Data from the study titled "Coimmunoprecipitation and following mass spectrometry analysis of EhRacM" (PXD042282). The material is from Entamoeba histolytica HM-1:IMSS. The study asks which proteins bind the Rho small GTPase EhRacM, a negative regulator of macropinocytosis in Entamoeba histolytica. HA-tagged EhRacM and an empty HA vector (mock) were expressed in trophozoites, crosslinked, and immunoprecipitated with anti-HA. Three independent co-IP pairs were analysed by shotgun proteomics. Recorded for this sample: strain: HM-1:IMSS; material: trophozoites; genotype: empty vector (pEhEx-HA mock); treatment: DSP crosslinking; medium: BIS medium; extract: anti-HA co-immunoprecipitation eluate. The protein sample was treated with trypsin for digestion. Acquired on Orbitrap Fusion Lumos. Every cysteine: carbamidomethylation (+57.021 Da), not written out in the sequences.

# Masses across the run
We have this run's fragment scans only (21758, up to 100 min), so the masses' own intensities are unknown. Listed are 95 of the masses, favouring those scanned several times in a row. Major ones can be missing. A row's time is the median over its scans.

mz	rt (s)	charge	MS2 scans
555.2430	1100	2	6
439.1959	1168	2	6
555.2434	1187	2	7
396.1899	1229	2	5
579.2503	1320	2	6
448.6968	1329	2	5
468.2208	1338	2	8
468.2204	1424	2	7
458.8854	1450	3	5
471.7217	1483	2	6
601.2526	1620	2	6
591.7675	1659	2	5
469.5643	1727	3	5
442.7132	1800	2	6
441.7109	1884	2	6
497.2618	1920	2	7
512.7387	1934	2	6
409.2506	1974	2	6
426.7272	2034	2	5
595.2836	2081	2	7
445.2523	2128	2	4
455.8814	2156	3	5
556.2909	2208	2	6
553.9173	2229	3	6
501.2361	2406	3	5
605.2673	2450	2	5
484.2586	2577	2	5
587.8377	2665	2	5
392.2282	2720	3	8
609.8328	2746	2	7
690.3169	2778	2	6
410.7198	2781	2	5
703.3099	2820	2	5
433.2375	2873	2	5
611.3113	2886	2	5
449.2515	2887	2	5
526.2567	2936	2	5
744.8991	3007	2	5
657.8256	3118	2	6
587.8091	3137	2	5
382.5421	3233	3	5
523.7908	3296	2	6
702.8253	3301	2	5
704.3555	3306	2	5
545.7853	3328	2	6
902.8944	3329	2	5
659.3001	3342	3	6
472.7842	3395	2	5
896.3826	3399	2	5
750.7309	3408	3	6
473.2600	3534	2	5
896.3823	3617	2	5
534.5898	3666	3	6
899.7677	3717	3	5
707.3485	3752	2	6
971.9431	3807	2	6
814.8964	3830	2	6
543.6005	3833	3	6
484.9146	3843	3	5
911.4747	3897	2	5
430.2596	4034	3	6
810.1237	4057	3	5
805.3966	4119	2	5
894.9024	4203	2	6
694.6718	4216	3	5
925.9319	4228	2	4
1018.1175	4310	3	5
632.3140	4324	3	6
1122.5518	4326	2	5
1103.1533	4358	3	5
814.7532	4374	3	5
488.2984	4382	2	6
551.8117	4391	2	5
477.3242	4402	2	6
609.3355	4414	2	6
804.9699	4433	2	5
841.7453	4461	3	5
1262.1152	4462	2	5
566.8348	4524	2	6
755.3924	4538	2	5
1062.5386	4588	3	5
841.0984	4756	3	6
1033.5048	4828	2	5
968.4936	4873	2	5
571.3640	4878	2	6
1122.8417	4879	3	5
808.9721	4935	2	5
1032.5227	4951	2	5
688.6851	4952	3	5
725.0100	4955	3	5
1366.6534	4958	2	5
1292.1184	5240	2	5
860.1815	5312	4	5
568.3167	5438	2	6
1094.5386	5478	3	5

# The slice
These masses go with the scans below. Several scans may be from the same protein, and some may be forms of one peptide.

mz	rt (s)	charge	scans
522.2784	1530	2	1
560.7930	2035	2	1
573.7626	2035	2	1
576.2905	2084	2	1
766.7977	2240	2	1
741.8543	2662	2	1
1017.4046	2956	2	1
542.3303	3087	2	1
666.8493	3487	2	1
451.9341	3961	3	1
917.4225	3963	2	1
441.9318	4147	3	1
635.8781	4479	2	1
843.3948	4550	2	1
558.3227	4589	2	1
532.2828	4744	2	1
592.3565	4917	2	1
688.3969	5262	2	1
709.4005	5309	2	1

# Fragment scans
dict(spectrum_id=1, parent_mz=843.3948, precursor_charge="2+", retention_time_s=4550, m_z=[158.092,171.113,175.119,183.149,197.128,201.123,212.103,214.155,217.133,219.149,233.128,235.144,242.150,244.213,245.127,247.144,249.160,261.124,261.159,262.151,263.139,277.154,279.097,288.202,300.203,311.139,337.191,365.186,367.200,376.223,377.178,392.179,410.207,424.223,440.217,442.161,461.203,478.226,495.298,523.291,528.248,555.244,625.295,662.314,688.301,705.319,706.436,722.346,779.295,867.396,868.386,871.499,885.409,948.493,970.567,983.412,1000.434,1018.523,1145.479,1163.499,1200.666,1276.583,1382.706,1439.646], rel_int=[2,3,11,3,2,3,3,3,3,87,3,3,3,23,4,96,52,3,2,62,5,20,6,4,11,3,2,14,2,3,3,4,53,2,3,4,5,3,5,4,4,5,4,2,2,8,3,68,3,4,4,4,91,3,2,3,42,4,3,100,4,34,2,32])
Putative peptide: FVYIYDYPFTDSR
How sure: 99%
Alternative assignments: none
What each peak is: 1163.499: y9, 247.144: b2, 885.409: y7, 219.149: a2, 722.346: y6, 262.151: y2, 410.207: b3, 249.160: internal YI-CO, 1000.434: y8, 1276.583: y10, 1439.646: y11, 277.154: internal YI, 175.119: y1, 705.319: y6-NH3, 279.097: internal YD, 555.244: internal YIYD, 461.203: y4-NH3, 263.139: internal VY, 495.298: a4, 442.161: internal YDY, 625.295: y5, 867.396: y7-H2O, 392.179: internal IYD, 523.291: b4, 868.386: y7-NH3, 245.127: y2-NH3, 377.178: y3, 261.124: internal YP, 376.223: internal VYI, 235.144: internal VY-CO, 983.412: y8-NH3, 478.226: y4, 440.217: internal YIY, 233.128: internal YP-CO, 1145.479: y9-H2O, 158.092: y1-NH3

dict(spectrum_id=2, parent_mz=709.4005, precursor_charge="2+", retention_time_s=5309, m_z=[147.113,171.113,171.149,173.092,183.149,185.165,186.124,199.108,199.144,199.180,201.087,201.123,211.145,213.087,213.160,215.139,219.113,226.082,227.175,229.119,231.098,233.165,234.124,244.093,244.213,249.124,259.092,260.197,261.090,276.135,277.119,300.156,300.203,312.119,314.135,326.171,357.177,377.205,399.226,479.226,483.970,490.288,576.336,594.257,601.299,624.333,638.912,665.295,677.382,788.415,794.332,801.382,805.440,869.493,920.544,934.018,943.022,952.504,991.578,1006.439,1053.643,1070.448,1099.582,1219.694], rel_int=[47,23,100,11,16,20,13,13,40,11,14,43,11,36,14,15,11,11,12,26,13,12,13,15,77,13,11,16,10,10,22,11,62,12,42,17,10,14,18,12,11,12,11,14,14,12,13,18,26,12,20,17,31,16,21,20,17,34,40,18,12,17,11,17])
Putative peptide: TPDIASIFVDVIK
How sure: 99%
Alternative assignments: none
What each peak is: 147.113: y1, 314.135: b3, 991.578: y9, 171.113: a2, 920.544: y8, 1219.694: y11, 260.197: y2, 199.108: b2

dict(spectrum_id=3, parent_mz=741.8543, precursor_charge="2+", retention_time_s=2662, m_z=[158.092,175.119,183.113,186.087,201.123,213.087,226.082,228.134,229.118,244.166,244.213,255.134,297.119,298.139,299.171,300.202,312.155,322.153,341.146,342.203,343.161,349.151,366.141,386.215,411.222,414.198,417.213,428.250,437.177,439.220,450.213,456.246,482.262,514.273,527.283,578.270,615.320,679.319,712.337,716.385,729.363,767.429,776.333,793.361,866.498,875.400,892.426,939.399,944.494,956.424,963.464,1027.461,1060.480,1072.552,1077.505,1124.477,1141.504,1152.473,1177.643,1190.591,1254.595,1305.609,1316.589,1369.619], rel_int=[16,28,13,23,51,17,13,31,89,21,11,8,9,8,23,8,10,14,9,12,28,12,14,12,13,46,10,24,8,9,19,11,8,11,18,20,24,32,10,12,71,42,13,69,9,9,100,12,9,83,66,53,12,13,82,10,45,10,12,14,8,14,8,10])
Putative peptide: IDINAYNTQQM(ox)R
How sure: 99%
Alternative assignments: none
What each peak is: 892.426: y7-CH4SO, 229.118: b2, 956.424: y7, 1077.505: y9-CH4SO, 729.363: y6-CH4SO, 793.361: y6, 963.464: y8-CH4SO, 1027.461: y8, 201.123: a2, 414.198: internal DINA, 1141.504: y9, 679.319: y5, 228.134: internal IN, 175.119: y1, 343.161: internal DIN, 615.320: y5-CH4SO, 299.171: internal INA, 186.087: internal NA, 578.270: y4, 450.213: y3, 527.283: b5, 158.092: y1-NH3, 1305.609: y11-CH4SO, 1190.591: y10-CH4SO, 322.153: y2, 776.333: y6-NH3, 939.399: y7-NH3, 342.203: b3, 386.215: y3-CH4SO, 349.151: internal NAY, 456.246: b4, 514.273: y4-CH4SO, 1124.477: y9-NH3, 1369.619: y11, 439.220: b4-NH3, 1254.595: y10
Likely co-fragmented peptide: QNASAVEESSNDKPAEKPDVVPIEPSPK (4+, m/z 741.37): 244.166: y2, 428.250: y4, 767.429: y7, 866.498: y8, 1177.643: y11

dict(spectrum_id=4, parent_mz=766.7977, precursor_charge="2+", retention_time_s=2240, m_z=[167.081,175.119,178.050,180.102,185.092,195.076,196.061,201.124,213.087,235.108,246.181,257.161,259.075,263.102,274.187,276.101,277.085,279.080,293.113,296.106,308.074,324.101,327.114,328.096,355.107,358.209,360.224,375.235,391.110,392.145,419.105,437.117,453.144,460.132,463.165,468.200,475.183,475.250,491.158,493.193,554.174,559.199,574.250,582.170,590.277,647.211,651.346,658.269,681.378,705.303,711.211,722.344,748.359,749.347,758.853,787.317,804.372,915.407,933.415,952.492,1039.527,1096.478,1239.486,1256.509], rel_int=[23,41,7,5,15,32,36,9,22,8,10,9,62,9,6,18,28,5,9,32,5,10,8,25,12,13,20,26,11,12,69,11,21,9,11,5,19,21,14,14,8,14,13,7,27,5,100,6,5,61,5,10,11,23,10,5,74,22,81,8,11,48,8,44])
Putative peptide: EM(ox)CYEVDDDNVK
How sure: 99%
Alternative assignments: none
What each peak is: 933.415: y8, 804.372: y7, 419.105: b3-H2O, 259.075: b2-H2O, 705.303: y6, 1096.478: y9, 1256.509: y10, 296.106: internal CY-CO, 277.085: b2, 590.277: y5, 213.087: b2-CH4SO, 915.407: y8-H2O, 475.250: y4, 453.144: internal CYE, 360.224: y3, 437.117: b3, 246.181: y2, 324.101: internal CY, 460.132: internal DDDN, 293.113: internal YE, 1239.486: y10-NH3, 582.170: b4-H2O, 711.211: b5-H2O, 308.074: internal M(ox)C

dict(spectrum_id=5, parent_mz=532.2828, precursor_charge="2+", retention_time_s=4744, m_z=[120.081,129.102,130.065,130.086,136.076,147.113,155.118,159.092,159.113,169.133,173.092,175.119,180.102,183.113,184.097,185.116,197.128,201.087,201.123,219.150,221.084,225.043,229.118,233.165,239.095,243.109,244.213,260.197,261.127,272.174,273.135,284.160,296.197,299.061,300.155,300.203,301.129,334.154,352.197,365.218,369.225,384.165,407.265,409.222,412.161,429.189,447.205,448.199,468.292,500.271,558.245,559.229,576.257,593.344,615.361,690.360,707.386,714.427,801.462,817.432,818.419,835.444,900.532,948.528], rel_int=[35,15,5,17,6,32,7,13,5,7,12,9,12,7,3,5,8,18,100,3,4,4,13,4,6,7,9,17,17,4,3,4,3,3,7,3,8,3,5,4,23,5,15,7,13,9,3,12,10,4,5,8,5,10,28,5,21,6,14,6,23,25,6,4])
Putative peptide: DIQKM(ox)ERK
How sure: 80%
Alternative assignments: none
What each peak is: 201.123: a2, 147.113: y1, 835.444: y6, 818.419: y6-NH3, 707.386: y5, 130.086: y1-NH3, 129.102: y1-H2O, 229.118: b2, 409.222: y6-H2O++, 817.432: y6-H2O, 690.360: y5-NH3, 948.528: y7

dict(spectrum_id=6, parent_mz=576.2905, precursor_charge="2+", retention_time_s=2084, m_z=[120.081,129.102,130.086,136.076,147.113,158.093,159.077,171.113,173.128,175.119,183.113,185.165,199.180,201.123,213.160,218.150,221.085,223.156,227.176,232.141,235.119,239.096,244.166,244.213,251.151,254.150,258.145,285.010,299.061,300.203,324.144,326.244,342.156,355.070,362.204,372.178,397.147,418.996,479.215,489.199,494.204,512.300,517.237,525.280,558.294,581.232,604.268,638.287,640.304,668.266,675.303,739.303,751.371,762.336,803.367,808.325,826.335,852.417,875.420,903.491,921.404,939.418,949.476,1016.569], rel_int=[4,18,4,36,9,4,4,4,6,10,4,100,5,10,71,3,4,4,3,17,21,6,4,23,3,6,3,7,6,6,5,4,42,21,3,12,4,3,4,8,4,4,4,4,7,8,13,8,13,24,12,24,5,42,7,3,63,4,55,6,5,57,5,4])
Putative peptide: VILSASSM(ox)DGR
How sure: 99%
Alternative assignments: none
What each peak is: 185.165: a2, 213.160: b2, 826.335: y8, 939.418: y9, 875.420: y9-CH4SO, 762.336: y8-CH4SO, 739.303: y7, 668.266: y6, 232.141: y2, 604.268: y6-CH4SO, 675.303: y7-CH4SO, 175.119: y1, 201.123: internal LS, 581.232: y5, 173.128: internal LS-CO, 199.180: internal IL-CO, 921.404: y9-H2O, 326.244: b3, 183.113: internal LS-H2O, 158.093: y1-NH3, 159.077: internal SA, 517.237: y5-CH4SO, 494.204: y4, 808.325: y8-H2O, 227.176: internal IL

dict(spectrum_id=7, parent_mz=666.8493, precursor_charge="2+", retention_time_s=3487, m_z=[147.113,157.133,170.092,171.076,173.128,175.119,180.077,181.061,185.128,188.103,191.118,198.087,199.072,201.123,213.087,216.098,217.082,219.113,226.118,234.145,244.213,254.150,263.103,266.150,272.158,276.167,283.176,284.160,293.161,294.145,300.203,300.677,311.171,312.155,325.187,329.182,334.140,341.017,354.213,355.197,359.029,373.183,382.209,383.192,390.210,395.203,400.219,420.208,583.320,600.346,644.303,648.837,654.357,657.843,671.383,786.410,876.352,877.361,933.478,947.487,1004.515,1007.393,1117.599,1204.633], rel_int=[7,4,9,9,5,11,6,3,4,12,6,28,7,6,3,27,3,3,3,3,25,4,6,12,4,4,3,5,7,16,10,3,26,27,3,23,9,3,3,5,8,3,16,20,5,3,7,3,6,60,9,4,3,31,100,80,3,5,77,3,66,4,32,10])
Putative peptide: QSLAFDAPINTR
How sure: 99%
Alternative assignments: none
What each peak is: 671.383: y6, 786.410: y7, 933.478: y8, 1004.515: y9, 600.346: y5, 1117.599: y10, 657.843: precursor-H2O++, 198.087: b2-H2O, 312.155: b3-NH3, 216.098: b2, 311.171: b3-H2O, 329.182: b3, 383.192: b4-NH3, 382.209: b4-H2O, 188.103: a2, 175.119: y1, 1204.633: y11, 644.303: b6-H2O, 334.140: internal AFD, 199.072: b2-NH3, 400.219: b4, 583.320: y5-NH3, 263.103: internal FD, 191.118: internal AF-CO, 201.123: internal SL, 173.128: internal SL-CO, 390.210: y3, 157.133: internal LA-CO, 185.128: internal LA, 254.150: internal SLA-H2O, 276.167: y2, 272.158: internal SLA, 654.357: y6-NH3, 373.183: y3-NH3, 325.187: internal PIN, 219.113: internal AF

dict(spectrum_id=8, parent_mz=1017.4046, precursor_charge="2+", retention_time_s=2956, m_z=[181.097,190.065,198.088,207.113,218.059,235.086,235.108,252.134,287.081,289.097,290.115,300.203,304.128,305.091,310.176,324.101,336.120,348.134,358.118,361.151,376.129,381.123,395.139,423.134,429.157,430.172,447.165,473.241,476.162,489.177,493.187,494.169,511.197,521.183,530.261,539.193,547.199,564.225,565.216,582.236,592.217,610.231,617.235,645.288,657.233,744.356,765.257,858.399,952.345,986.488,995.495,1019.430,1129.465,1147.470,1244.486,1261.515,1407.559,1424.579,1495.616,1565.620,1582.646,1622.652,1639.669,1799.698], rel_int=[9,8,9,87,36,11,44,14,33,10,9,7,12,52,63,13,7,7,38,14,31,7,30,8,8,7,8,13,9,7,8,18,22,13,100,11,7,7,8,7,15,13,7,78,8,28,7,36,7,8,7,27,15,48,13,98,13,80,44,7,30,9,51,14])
Putative peptide: AYCGSAYNECNVDGYYK
How sure: 99%
Alternative assignments: none
What each peak is: 530.261: y4, 1261.515: y10, 207.113: a2, 1424.579: y11, 645.288: y5, 310.176: y2, 305.091: internal CGS, 1639.669: y14, 1147.470: y9, 1495.616: y12, 235.108: b2, 858.399: y7, 218.059: internal CG, 287.081: internal CGS-H2O, 376.129: internal CGSA, 395.139: b3, 1582.646: y13, 744.356: y6, 511.197: a5, 592.217: b6-H2O, 1129.465: y9-H2O, 1799.698: y15, 610.231: b6, 1407.559: y11-NH3, 324.101: internal YC, 1244.486: y10-NH3, 473.241: y3, 521.183: b5-H2O, 539.193: b5, 1622.652: y14-NH3, 190.065: internal CG-CO, 381.123: internal YCG, 336.120: internal DGY, 1565.620: y13-NH3, 582.236: a6, 489.177: internal CNVD

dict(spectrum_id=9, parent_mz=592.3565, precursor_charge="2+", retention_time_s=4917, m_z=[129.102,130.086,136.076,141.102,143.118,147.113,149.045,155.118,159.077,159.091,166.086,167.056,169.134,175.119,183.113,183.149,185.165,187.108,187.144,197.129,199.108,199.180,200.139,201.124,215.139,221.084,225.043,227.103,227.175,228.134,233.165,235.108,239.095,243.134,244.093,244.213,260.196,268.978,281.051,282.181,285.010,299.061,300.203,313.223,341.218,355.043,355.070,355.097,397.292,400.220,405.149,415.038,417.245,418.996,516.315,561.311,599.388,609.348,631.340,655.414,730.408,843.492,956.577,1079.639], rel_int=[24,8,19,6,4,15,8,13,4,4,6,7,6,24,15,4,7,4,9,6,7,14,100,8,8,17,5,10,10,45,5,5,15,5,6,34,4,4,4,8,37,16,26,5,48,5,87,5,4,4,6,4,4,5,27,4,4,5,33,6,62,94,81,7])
Putative peptide: NLLLVDVLER
How sure: 99%
Alternative assignments: none
What each peak is: 200.139: a2, 843.492: y7, 956.577: y8, 730.408: y6, 341.218: b3, 228.134: b2, 631.340: y5, 516.315: y4, 175.119: y1, 199.180: internal LL-CO, 227.175: internal LL, 215.139: internal LE-CO, 243.134: internal LE, 313.223: a3, 400.220: y3-NH3, 417.245: y3

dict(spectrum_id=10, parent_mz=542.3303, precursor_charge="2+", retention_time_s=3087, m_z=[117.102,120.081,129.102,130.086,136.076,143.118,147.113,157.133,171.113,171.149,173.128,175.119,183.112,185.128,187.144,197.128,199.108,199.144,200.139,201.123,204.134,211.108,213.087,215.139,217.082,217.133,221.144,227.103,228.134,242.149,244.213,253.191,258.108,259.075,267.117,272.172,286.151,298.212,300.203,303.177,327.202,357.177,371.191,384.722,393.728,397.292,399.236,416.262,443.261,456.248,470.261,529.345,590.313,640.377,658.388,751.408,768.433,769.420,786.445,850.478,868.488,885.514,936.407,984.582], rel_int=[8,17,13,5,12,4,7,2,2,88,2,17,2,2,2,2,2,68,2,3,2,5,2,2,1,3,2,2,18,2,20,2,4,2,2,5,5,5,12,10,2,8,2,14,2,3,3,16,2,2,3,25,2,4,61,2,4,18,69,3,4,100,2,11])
Putative peptide: VVVQEIIQR
How sure: 99%
Alternative assignments: none
What each peak is: 885.514: y7, 171.149: a2, 786.445: y6, 199.144: b2, 658.388: y5, 529.345: y4, 769.420: y6-NH3, 228.134: internal VQ, 175.119: y1, 416.262: y3, 384.722: y6-H2O++, 984.582: y8, 303.177: y2, 357.177: internal VQE, 298.212: b3, 286.151: y2-NH3, 258.108: internal QE, 868.488: y7-NH3, 768.433: y6-H2O, 640.377: y5-H2O, 470.261: internal VQEI, 399.236: y3-NH3, 393.728: y6++, 443.261: y7++, 371.191: internal QEI, 327.202: internal VVQ, 242.149: internal IQ, 456.248: internal VVQE, 200.139: internal VQ-CO

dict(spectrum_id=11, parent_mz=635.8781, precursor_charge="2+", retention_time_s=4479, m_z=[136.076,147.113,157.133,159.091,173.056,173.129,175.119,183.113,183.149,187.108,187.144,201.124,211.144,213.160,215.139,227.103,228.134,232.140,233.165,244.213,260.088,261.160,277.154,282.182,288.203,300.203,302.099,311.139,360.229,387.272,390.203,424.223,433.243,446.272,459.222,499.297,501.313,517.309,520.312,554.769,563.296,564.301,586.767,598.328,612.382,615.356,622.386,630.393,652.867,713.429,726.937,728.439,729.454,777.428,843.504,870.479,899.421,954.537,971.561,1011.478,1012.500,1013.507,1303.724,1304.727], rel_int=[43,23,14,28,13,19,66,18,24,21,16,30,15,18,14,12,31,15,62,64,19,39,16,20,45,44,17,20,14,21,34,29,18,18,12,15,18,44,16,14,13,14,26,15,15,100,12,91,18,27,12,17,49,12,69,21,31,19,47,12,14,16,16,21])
Putative peptide: LSVQNVIATIGR
How sure: 99%
Alternative assignments: none
What each peak is: 630.393: y6, 843.504: y8, 175.119: y1, 729.454: y7, 971.561: y9, 517.309: y5, 201.124: b2, 282.182: b3-H2O, 954.537: y9-NH3, 173.129: a2, 183.113: b2-H2O, 446.272: y4, 232.140: y2, 499.297: y5-H2O, 612.382: y6-H2O
Likely co-fragmented peptide: VGDDLRQDILTLQM(ox)IR (3+, m/z 634.68): 288.203: y2, 563.296: y4, 777.428: y6, 899.421: b8, 1012.500: b9

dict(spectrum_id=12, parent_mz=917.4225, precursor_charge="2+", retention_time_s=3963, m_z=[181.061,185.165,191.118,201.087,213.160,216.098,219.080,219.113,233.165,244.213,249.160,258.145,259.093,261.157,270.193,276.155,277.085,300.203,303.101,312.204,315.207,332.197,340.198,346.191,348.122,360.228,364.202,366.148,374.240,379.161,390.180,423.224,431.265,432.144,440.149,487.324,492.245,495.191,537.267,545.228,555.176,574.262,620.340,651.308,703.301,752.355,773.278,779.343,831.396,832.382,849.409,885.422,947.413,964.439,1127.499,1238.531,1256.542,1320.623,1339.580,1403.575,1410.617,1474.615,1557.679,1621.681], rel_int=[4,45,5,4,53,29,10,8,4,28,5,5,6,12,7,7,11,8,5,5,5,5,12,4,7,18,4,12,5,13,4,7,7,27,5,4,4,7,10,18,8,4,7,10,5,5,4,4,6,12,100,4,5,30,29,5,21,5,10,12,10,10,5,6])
Putative peptide: VLFAM(ox)EYDPTNNFEK
How sure: 99%
Alternative assignments: none
What each peak is: 849.409: y7, 213.160: b2, 185.165: a2, 964.439: y8, 1127.499: y9, 216.098: internal TN, 1256.542: y10, 360.228: b3, 366.148: internal FAM(ox), 832.382: y7-NH3, 1403.575: y11, 277.085: internal M(ox)E, 1474.615: y12, 1410.617: y12-CH4SO, 219.080: internal AM(ox), 651.308: y5, 1339.580: y11-CH4SO, 537.267: y4, 219.113: internal FA, 555.176: internal M(ox)EYD, 348.122: internal AM(ox)E, 431.265: b4, 276.155: y2, 423.224: y3, 495.191: internal FAM(ox)E, 831.396: y7-H2O, 1621.681: y13, 947.413: y8-NH3, 191.118: internal FA-CO, 1238.531: y10-H2O, 1557.679: y13-CH4SO, 703.301: internal PTNNFE, 258.145: y2-H2O, 332.197: internal LFA, 752.355: y6, 440.149: internal M(ox)EY, 574.262: internal PTNNF, 885.422: precursor-CH4SO++

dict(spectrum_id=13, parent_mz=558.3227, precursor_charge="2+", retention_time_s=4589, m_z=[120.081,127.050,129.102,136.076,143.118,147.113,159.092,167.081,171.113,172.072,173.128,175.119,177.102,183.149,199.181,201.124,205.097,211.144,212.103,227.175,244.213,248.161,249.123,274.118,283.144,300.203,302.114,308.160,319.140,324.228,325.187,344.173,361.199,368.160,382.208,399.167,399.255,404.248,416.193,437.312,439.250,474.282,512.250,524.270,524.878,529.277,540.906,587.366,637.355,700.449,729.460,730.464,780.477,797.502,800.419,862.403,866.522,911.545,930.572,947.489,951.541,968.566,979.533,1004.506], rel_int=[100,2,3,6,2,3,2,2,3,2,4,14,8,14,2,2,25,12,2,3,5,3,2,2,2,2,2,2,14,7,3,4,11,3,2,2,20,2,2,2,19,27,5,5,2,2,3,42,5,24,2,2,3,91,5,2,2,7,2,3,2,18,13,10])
Putative peptide: FGNPLIIWR
How sure: 99%
Alternative assignments: none
What each peak is: 120.081: immonium F, 797.502: y6, 587.366: y4, 474.282: y3, 205.097: b2, 700.449: y5, 399.255: y6++, 968.566: y8, 319.140: b3, 183.149: internal PL-CO, 175.119: y1, 211.144: internal PL, 361.199: y2, 177.102: a2, 324.228: internal PLI, 911.545: y7, 512.250: b5-NH3, 344.173: y2-NH3, 780.477: y6-NH3, 325.187: internal NPL, 227.175: internal LI, 437.312: internal PLII, 172.072: internal GN, 199.181: internal LI-CO, 399.167: b4-NH3, 951.541: y8-NH3, 302.114: b3-NH3, 382.208: internal GNPL, 212.103: internal NP, 529.277: b5, 416.193: b4, 159.092: immonium W
Likely co-fragmented peptide: IGFYLFETK (2+, m/z 559.30): 147.113: y1, 171.113: b2, 248.161: y2, 524.270: y4, 637.355: y5, 800.419: y6, 947.489: y7, 1004.506: y8

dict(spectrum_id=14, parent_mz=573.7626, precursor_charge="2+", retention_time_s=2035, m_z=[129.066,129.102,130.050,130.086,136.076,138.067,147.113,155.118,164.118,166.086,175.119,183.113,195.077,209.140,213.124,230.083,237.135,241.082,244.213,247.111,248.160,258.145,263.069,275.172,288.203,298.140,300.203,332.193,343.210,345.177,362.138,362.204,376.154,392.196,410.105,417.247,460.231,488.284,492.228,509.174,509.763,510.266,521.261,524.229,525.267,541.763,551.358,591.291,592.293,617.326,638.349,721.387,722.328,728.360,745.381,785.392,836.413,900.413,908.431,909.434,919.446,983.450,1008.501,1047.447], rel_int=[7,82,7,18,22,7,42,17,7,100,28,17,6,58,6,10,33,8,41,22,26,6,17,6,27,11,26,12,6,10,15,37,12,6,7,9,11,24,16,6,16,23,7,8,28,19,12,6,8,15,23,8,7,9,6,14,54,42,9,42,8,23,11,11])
Putative peptide: VM(ox)DM(ox)LYNTK
How sure: 99%
Alternative assignments: none
What each peak is: 129.102: y1-H2O, 836.413: y7-CH4SO, 900.413: y7, 147.113: y1, 362.204: y3, 525.267: y4, 248.160: y2, 638.349: y5, 983.450: y8-CH4SO, 247.111: b2, 136.076: immonium Y, 541.763: precursor-CH4SO++, 130.086: y1-NH3, 183.113: b2-CH4SO, 492.228: y8-CH4SO++, 362.138: b3, 785.392: y6, 376.154: internal DM(ox)L, 298.140: b3-CH4SO, 1047.447: y8, 345.177: y3-NH3, 721.387: y6-CH4SO, 524.229: y8++, 410.105: internal M(ox)DM(ox), 509.174: b4
Likely co-fragmented peptide: HVSVMAGMGQK (2+, m/z 572.78): 237.135: b2, 275.172: y2, 332.193: y3, 591.291: y6, 722.328: y7, 908.431: y9

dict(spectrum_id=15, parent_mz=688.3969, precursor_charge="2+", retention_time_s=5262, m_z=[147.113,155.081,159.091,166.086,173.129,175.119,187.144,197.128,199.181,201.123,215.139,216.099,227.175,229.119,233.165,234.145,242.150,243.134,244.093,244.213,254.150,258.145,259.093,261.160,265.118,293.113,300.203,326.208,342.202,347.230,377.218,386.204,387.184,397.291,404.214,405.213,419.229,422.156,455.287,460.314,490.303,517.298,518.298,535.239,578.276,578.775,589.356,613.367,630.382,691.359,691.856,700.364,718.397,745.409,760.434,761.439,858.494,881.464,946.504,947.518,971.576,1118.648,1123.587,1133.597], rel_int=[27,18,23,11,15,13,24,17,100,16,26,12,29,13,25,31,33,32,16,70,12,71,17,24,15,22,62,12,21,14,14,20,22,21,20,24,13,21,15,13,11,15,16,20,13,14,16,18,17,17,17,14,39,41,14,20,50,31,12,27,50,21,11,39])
Putative peptide: SGLFLIDLIQEK
How sure: 99%
Alternative assignments: none
What each peak is: 258.145: b3, 858.494: y7, 971.576: y8, 745.409: y6, 147.113: y1, 405.213: b4, 387.184: y3-NH3, 1118.648: y9, 342.202: internal LID, 404.214: y3, 386.204: y3-H2O, 613.367: b6-H2O, 630.382: y5, 518.298: b5, 517.298: y4, 455.287: internal LIDL, 377.218: a4, 490.303: a5

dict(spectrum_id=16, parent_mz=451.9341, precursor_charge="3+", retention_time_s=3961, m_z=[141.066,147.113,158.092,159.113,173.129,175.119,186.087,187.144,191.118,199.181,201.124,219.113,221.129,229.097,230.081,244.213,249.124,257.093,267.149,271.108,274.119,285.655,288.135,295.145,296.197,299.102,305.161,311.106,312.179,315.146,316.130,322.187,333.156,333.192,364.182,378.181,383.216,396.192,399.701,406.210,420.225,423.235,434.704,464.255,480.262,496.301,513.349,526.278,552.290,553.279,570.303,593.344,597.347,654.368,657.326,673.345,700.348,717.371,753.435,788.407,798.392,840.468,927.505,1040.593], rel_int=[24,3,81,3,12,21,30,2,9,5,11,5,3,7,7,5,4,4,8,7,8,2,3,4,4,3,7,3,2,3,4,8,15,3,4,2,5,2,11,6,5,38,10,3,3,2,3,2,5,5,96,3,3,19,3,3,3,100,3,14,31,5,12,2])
Putative peptide: LSLLSSVGTLAHR
How sure: 99%
Alternative assignments: none
What each peak is: 158.092: y1-NH3, 175.119: y1, 654.368: y6, 173.129: a2, 927.505: y9, 201.124: b2, 383.216: y3, 840.468: y8, 296.197: b3-H2O, 753.435: y7, 597.347: y5, 464.255: y9++, 312.179: y2, 496.301: y4, 1040.593: y10
Likely co-fragmented peptide: NAFFTFR (2+, m/z 451.73): 186.087: b2, 322.187: y2, 333.156: b3, 423.235: y3, 570.303: y4, 717.371: y5, 788.407: y6

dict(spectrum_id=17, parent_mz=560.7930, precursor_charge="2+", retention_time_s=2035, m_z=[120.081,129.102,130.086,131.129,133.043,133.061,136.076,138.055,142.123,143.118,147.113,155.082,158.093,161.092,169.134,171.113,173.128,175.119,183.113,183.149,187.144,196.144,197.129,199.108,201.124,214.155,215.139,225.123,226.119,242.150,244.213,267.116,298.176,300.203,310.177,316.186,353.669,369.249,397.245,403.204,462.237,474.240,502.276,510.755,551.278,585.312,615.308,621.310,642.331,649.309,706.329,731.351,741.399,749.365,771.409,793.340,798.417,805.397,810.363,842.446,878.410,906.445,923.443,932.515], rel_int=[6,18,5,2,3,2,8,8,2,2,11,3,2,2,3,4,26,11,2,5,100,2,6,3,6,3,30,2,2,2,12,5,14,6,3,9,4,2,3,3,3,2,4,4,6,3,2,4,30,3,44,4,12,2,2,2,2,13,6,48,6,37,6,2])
Putative peptide: TITVGM(ox)NNVR
How sure: 99%
Alternative assignments: none
What each peak is: 187.144: a2, 842.446: y8-CH4SO, 706.329: y6, 906.445: y8, 642.331: y6-CH4SO, 215.139: b2, 173.128: internal TV-CO, 298.176: b3-H2O, 805.397: y7, 741.399: y7-CH4SO, 175.119: y1, 316.186: b3, 201.124: internal TV, 197.129: b2-H2O, 353.669: y6++, 502.276: y4, 403.204: y7++, 397.245: b4-H2O, 649.309: y5, 585.312: y5-CH4SO, 183.113: internal TV-H2O, 158.093: y1-NH3

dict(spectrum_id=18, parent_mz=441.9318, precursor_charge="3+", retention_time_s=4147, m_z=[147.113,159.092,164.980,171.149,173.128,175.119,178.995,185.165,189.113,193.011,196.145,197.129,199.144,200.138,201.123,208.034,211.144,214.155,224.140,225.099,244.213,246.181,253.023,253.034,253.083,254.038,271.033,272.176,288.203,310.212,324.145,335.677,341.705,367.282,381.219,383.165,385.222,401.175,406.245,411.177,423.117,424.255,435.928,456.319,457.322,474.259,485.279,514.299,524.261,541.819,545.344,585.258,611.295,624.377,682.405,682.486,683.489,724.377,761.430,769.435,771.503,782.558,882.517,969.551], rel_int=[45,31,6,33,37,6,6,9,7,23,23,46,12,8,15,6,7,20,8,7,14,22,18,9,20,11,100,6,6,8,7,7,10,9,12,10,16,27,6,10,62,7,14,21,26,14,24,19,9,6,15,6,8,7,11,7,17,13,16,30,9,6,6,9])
Putative peptide: QILSLSHWIVK
How sure: 99%
Alternative assignments: none
What each peak is: 147.113: y1, 159.092: immonium W, 769.435: y6, 485.279: y8++, 246.181: y2, 214.155: a2, 761.430: b7-H2O, 385.222: y6++, 545.344: y4, 474.259: b8-H2O++, 435.928: precursor-H2O+++, 381.219: b7-H2O++, 682.405: y5, 341.705: y5++, 411.177: internal SHW, 969.551: y8, 524.261: internal LSHW, 224.140: b2-H2O, 424.255: b4-H2O, 624.377: b6-H2O, 541.819: y9++, 882.517: y7

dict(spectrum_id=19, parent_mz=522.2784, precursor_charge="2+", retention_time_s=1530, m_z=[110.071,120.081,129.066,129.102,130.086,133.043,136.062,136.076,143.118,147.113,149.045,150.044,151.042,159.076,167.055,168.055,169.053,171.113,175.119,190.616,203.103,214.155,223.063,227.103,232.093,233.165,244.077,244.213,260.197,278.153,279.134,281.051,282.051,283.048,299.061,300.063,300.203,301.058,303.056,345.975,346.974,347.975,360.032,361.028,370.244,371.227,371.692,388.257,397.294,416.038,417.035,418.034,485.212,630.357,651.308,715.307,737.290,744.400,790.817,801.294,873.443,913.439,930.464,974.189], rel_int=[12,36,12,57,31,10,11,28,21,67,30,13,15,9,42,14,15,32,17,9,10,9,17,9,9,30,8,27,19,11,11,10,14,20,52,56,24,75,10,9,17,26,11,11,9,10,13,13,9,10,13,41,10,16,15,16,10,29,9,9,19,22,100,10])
Putative peptide: LGENNQQLK
How sure: 99%
Alternative assignments: none
What each peak is: 930.464: y8, 147.113: y1, 129.102: y1-H2O, 171.113: b2, 130.086: y1-NH3, 744.400: y6, 913.439: y8-NH3, 143.118: a2, 260.197: y2, 873.443: y7, 630.357: y5, 388.257: y3, 485.212: internal NNQQ, 371.227: y3-NH3, 370.244: y3-H2O

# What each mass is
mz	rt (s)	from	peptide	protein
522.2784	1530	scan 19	LGENNQQLK	Translation initiation factor eIF2B subunit delta (C4M666)
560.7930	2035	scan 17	TITVGM(ox)NNVR	Translation initiation factor eIF2B subunit delta (C4M666)
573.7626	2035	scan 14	VM(ox)DM(ox)LYNTK	Galactose-inhibitable lectin small subunit, putative (B1N2V4)
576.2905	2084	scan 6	VILSASSM(ox)DGR	Translation initiation factor eIF2B subunit delta (C4M666)
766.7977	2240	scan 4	EM(ox)CYEVDDDNVK	Galactose-inhibitable lectin small subunit, putative (B1N2V4)
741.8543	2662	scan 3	IDINAYNTQQM(ox)R	Galactose-inhibitable lectin small subunit, putative (B1N2V4)
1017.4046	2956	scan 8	AYCGSAYNECNVDGYYK	Galactose-inhibitable lectin small subunit, putative (B1N2V4)
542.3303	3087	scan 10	VVVQEIIQR	Galactose-inhibitable lectin small subunit, putative (B1N2V4)
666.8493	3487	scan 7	QSLAFDAPINTR	Translation initiation factor eIF2B subunit delta (C4M666)
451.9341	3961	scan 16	LSLLSSVGTLAHR	Uncharacterized protein (C4M002)
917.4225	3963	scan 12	VLFAM(ox)EYDPTNNFEK	Galactose-inhibitable lectin small subunit, putative (B1N2V4)
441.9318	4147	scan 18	QILSLSHWIVK	Translation initiation factor eIF2B subunit delta (C4M666)
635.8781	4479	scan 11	LSVQNVIATIGR	Uncharacterized protein (C4M002)
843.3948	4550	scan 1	FVYIYDYPFTDSR	Galactose-inhibitable lectin small subunit, putative (B1N2V4)
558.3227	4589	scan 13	FGNPLIIWR	Galactose-inhibitable lectin small subunit, putative (B1N2V4)
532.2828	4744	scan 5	DIQKM(ox)ERK (uncertain)	HECT-type E3 ubiquitin transferase (C4M4F0), if the peptide is right
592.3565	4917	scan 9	NLLLVDVLER	HECT-type E3 ubiquitin transferase (C4M4F0)
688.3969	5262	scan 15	SGLFLIDLIQEK	HECT-type E3 ubiquitin transferase (C4M4F0)
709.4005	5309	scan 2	TPDIASIFVDVIK	Uncharacterized protein (C4M002)

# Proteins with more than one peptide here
- Scans 1, 3, 4, 8, 10, 12, 13 and 14: 8 peptides of Galactose-inhibitable lectin small subunit, putative (EHI_159870, B1N2V4). These scans cover residues 21-29, 38-52, 74-85, 115-132, 146-158 and 198-226 of its 257 residues.
- Scans 2, 11 and 16: 3 peptides of Uncharacterized protein (EHI_065860, C4M002). These scans cover residues 165-177, 379-390 and 464-476 of its 651 residues.
- Scans 6, 7, 17, 18 and 19: 5 peptides of Translation initiation factor eIF2B subunit delta (EHI_042980, C4M666). These scans cover residues 34-44, 75-86, 173-181, 274-283 and 405-415 of its 510 residues.
- Scans 9 and 15: 2 peptides of HECT-type E3 ubiquitin transferase (EHI_078580, C4M4F0). These scans cover residues 221-230 and 1142-1153 of its 2123 residues. Scan 5 may belong here too.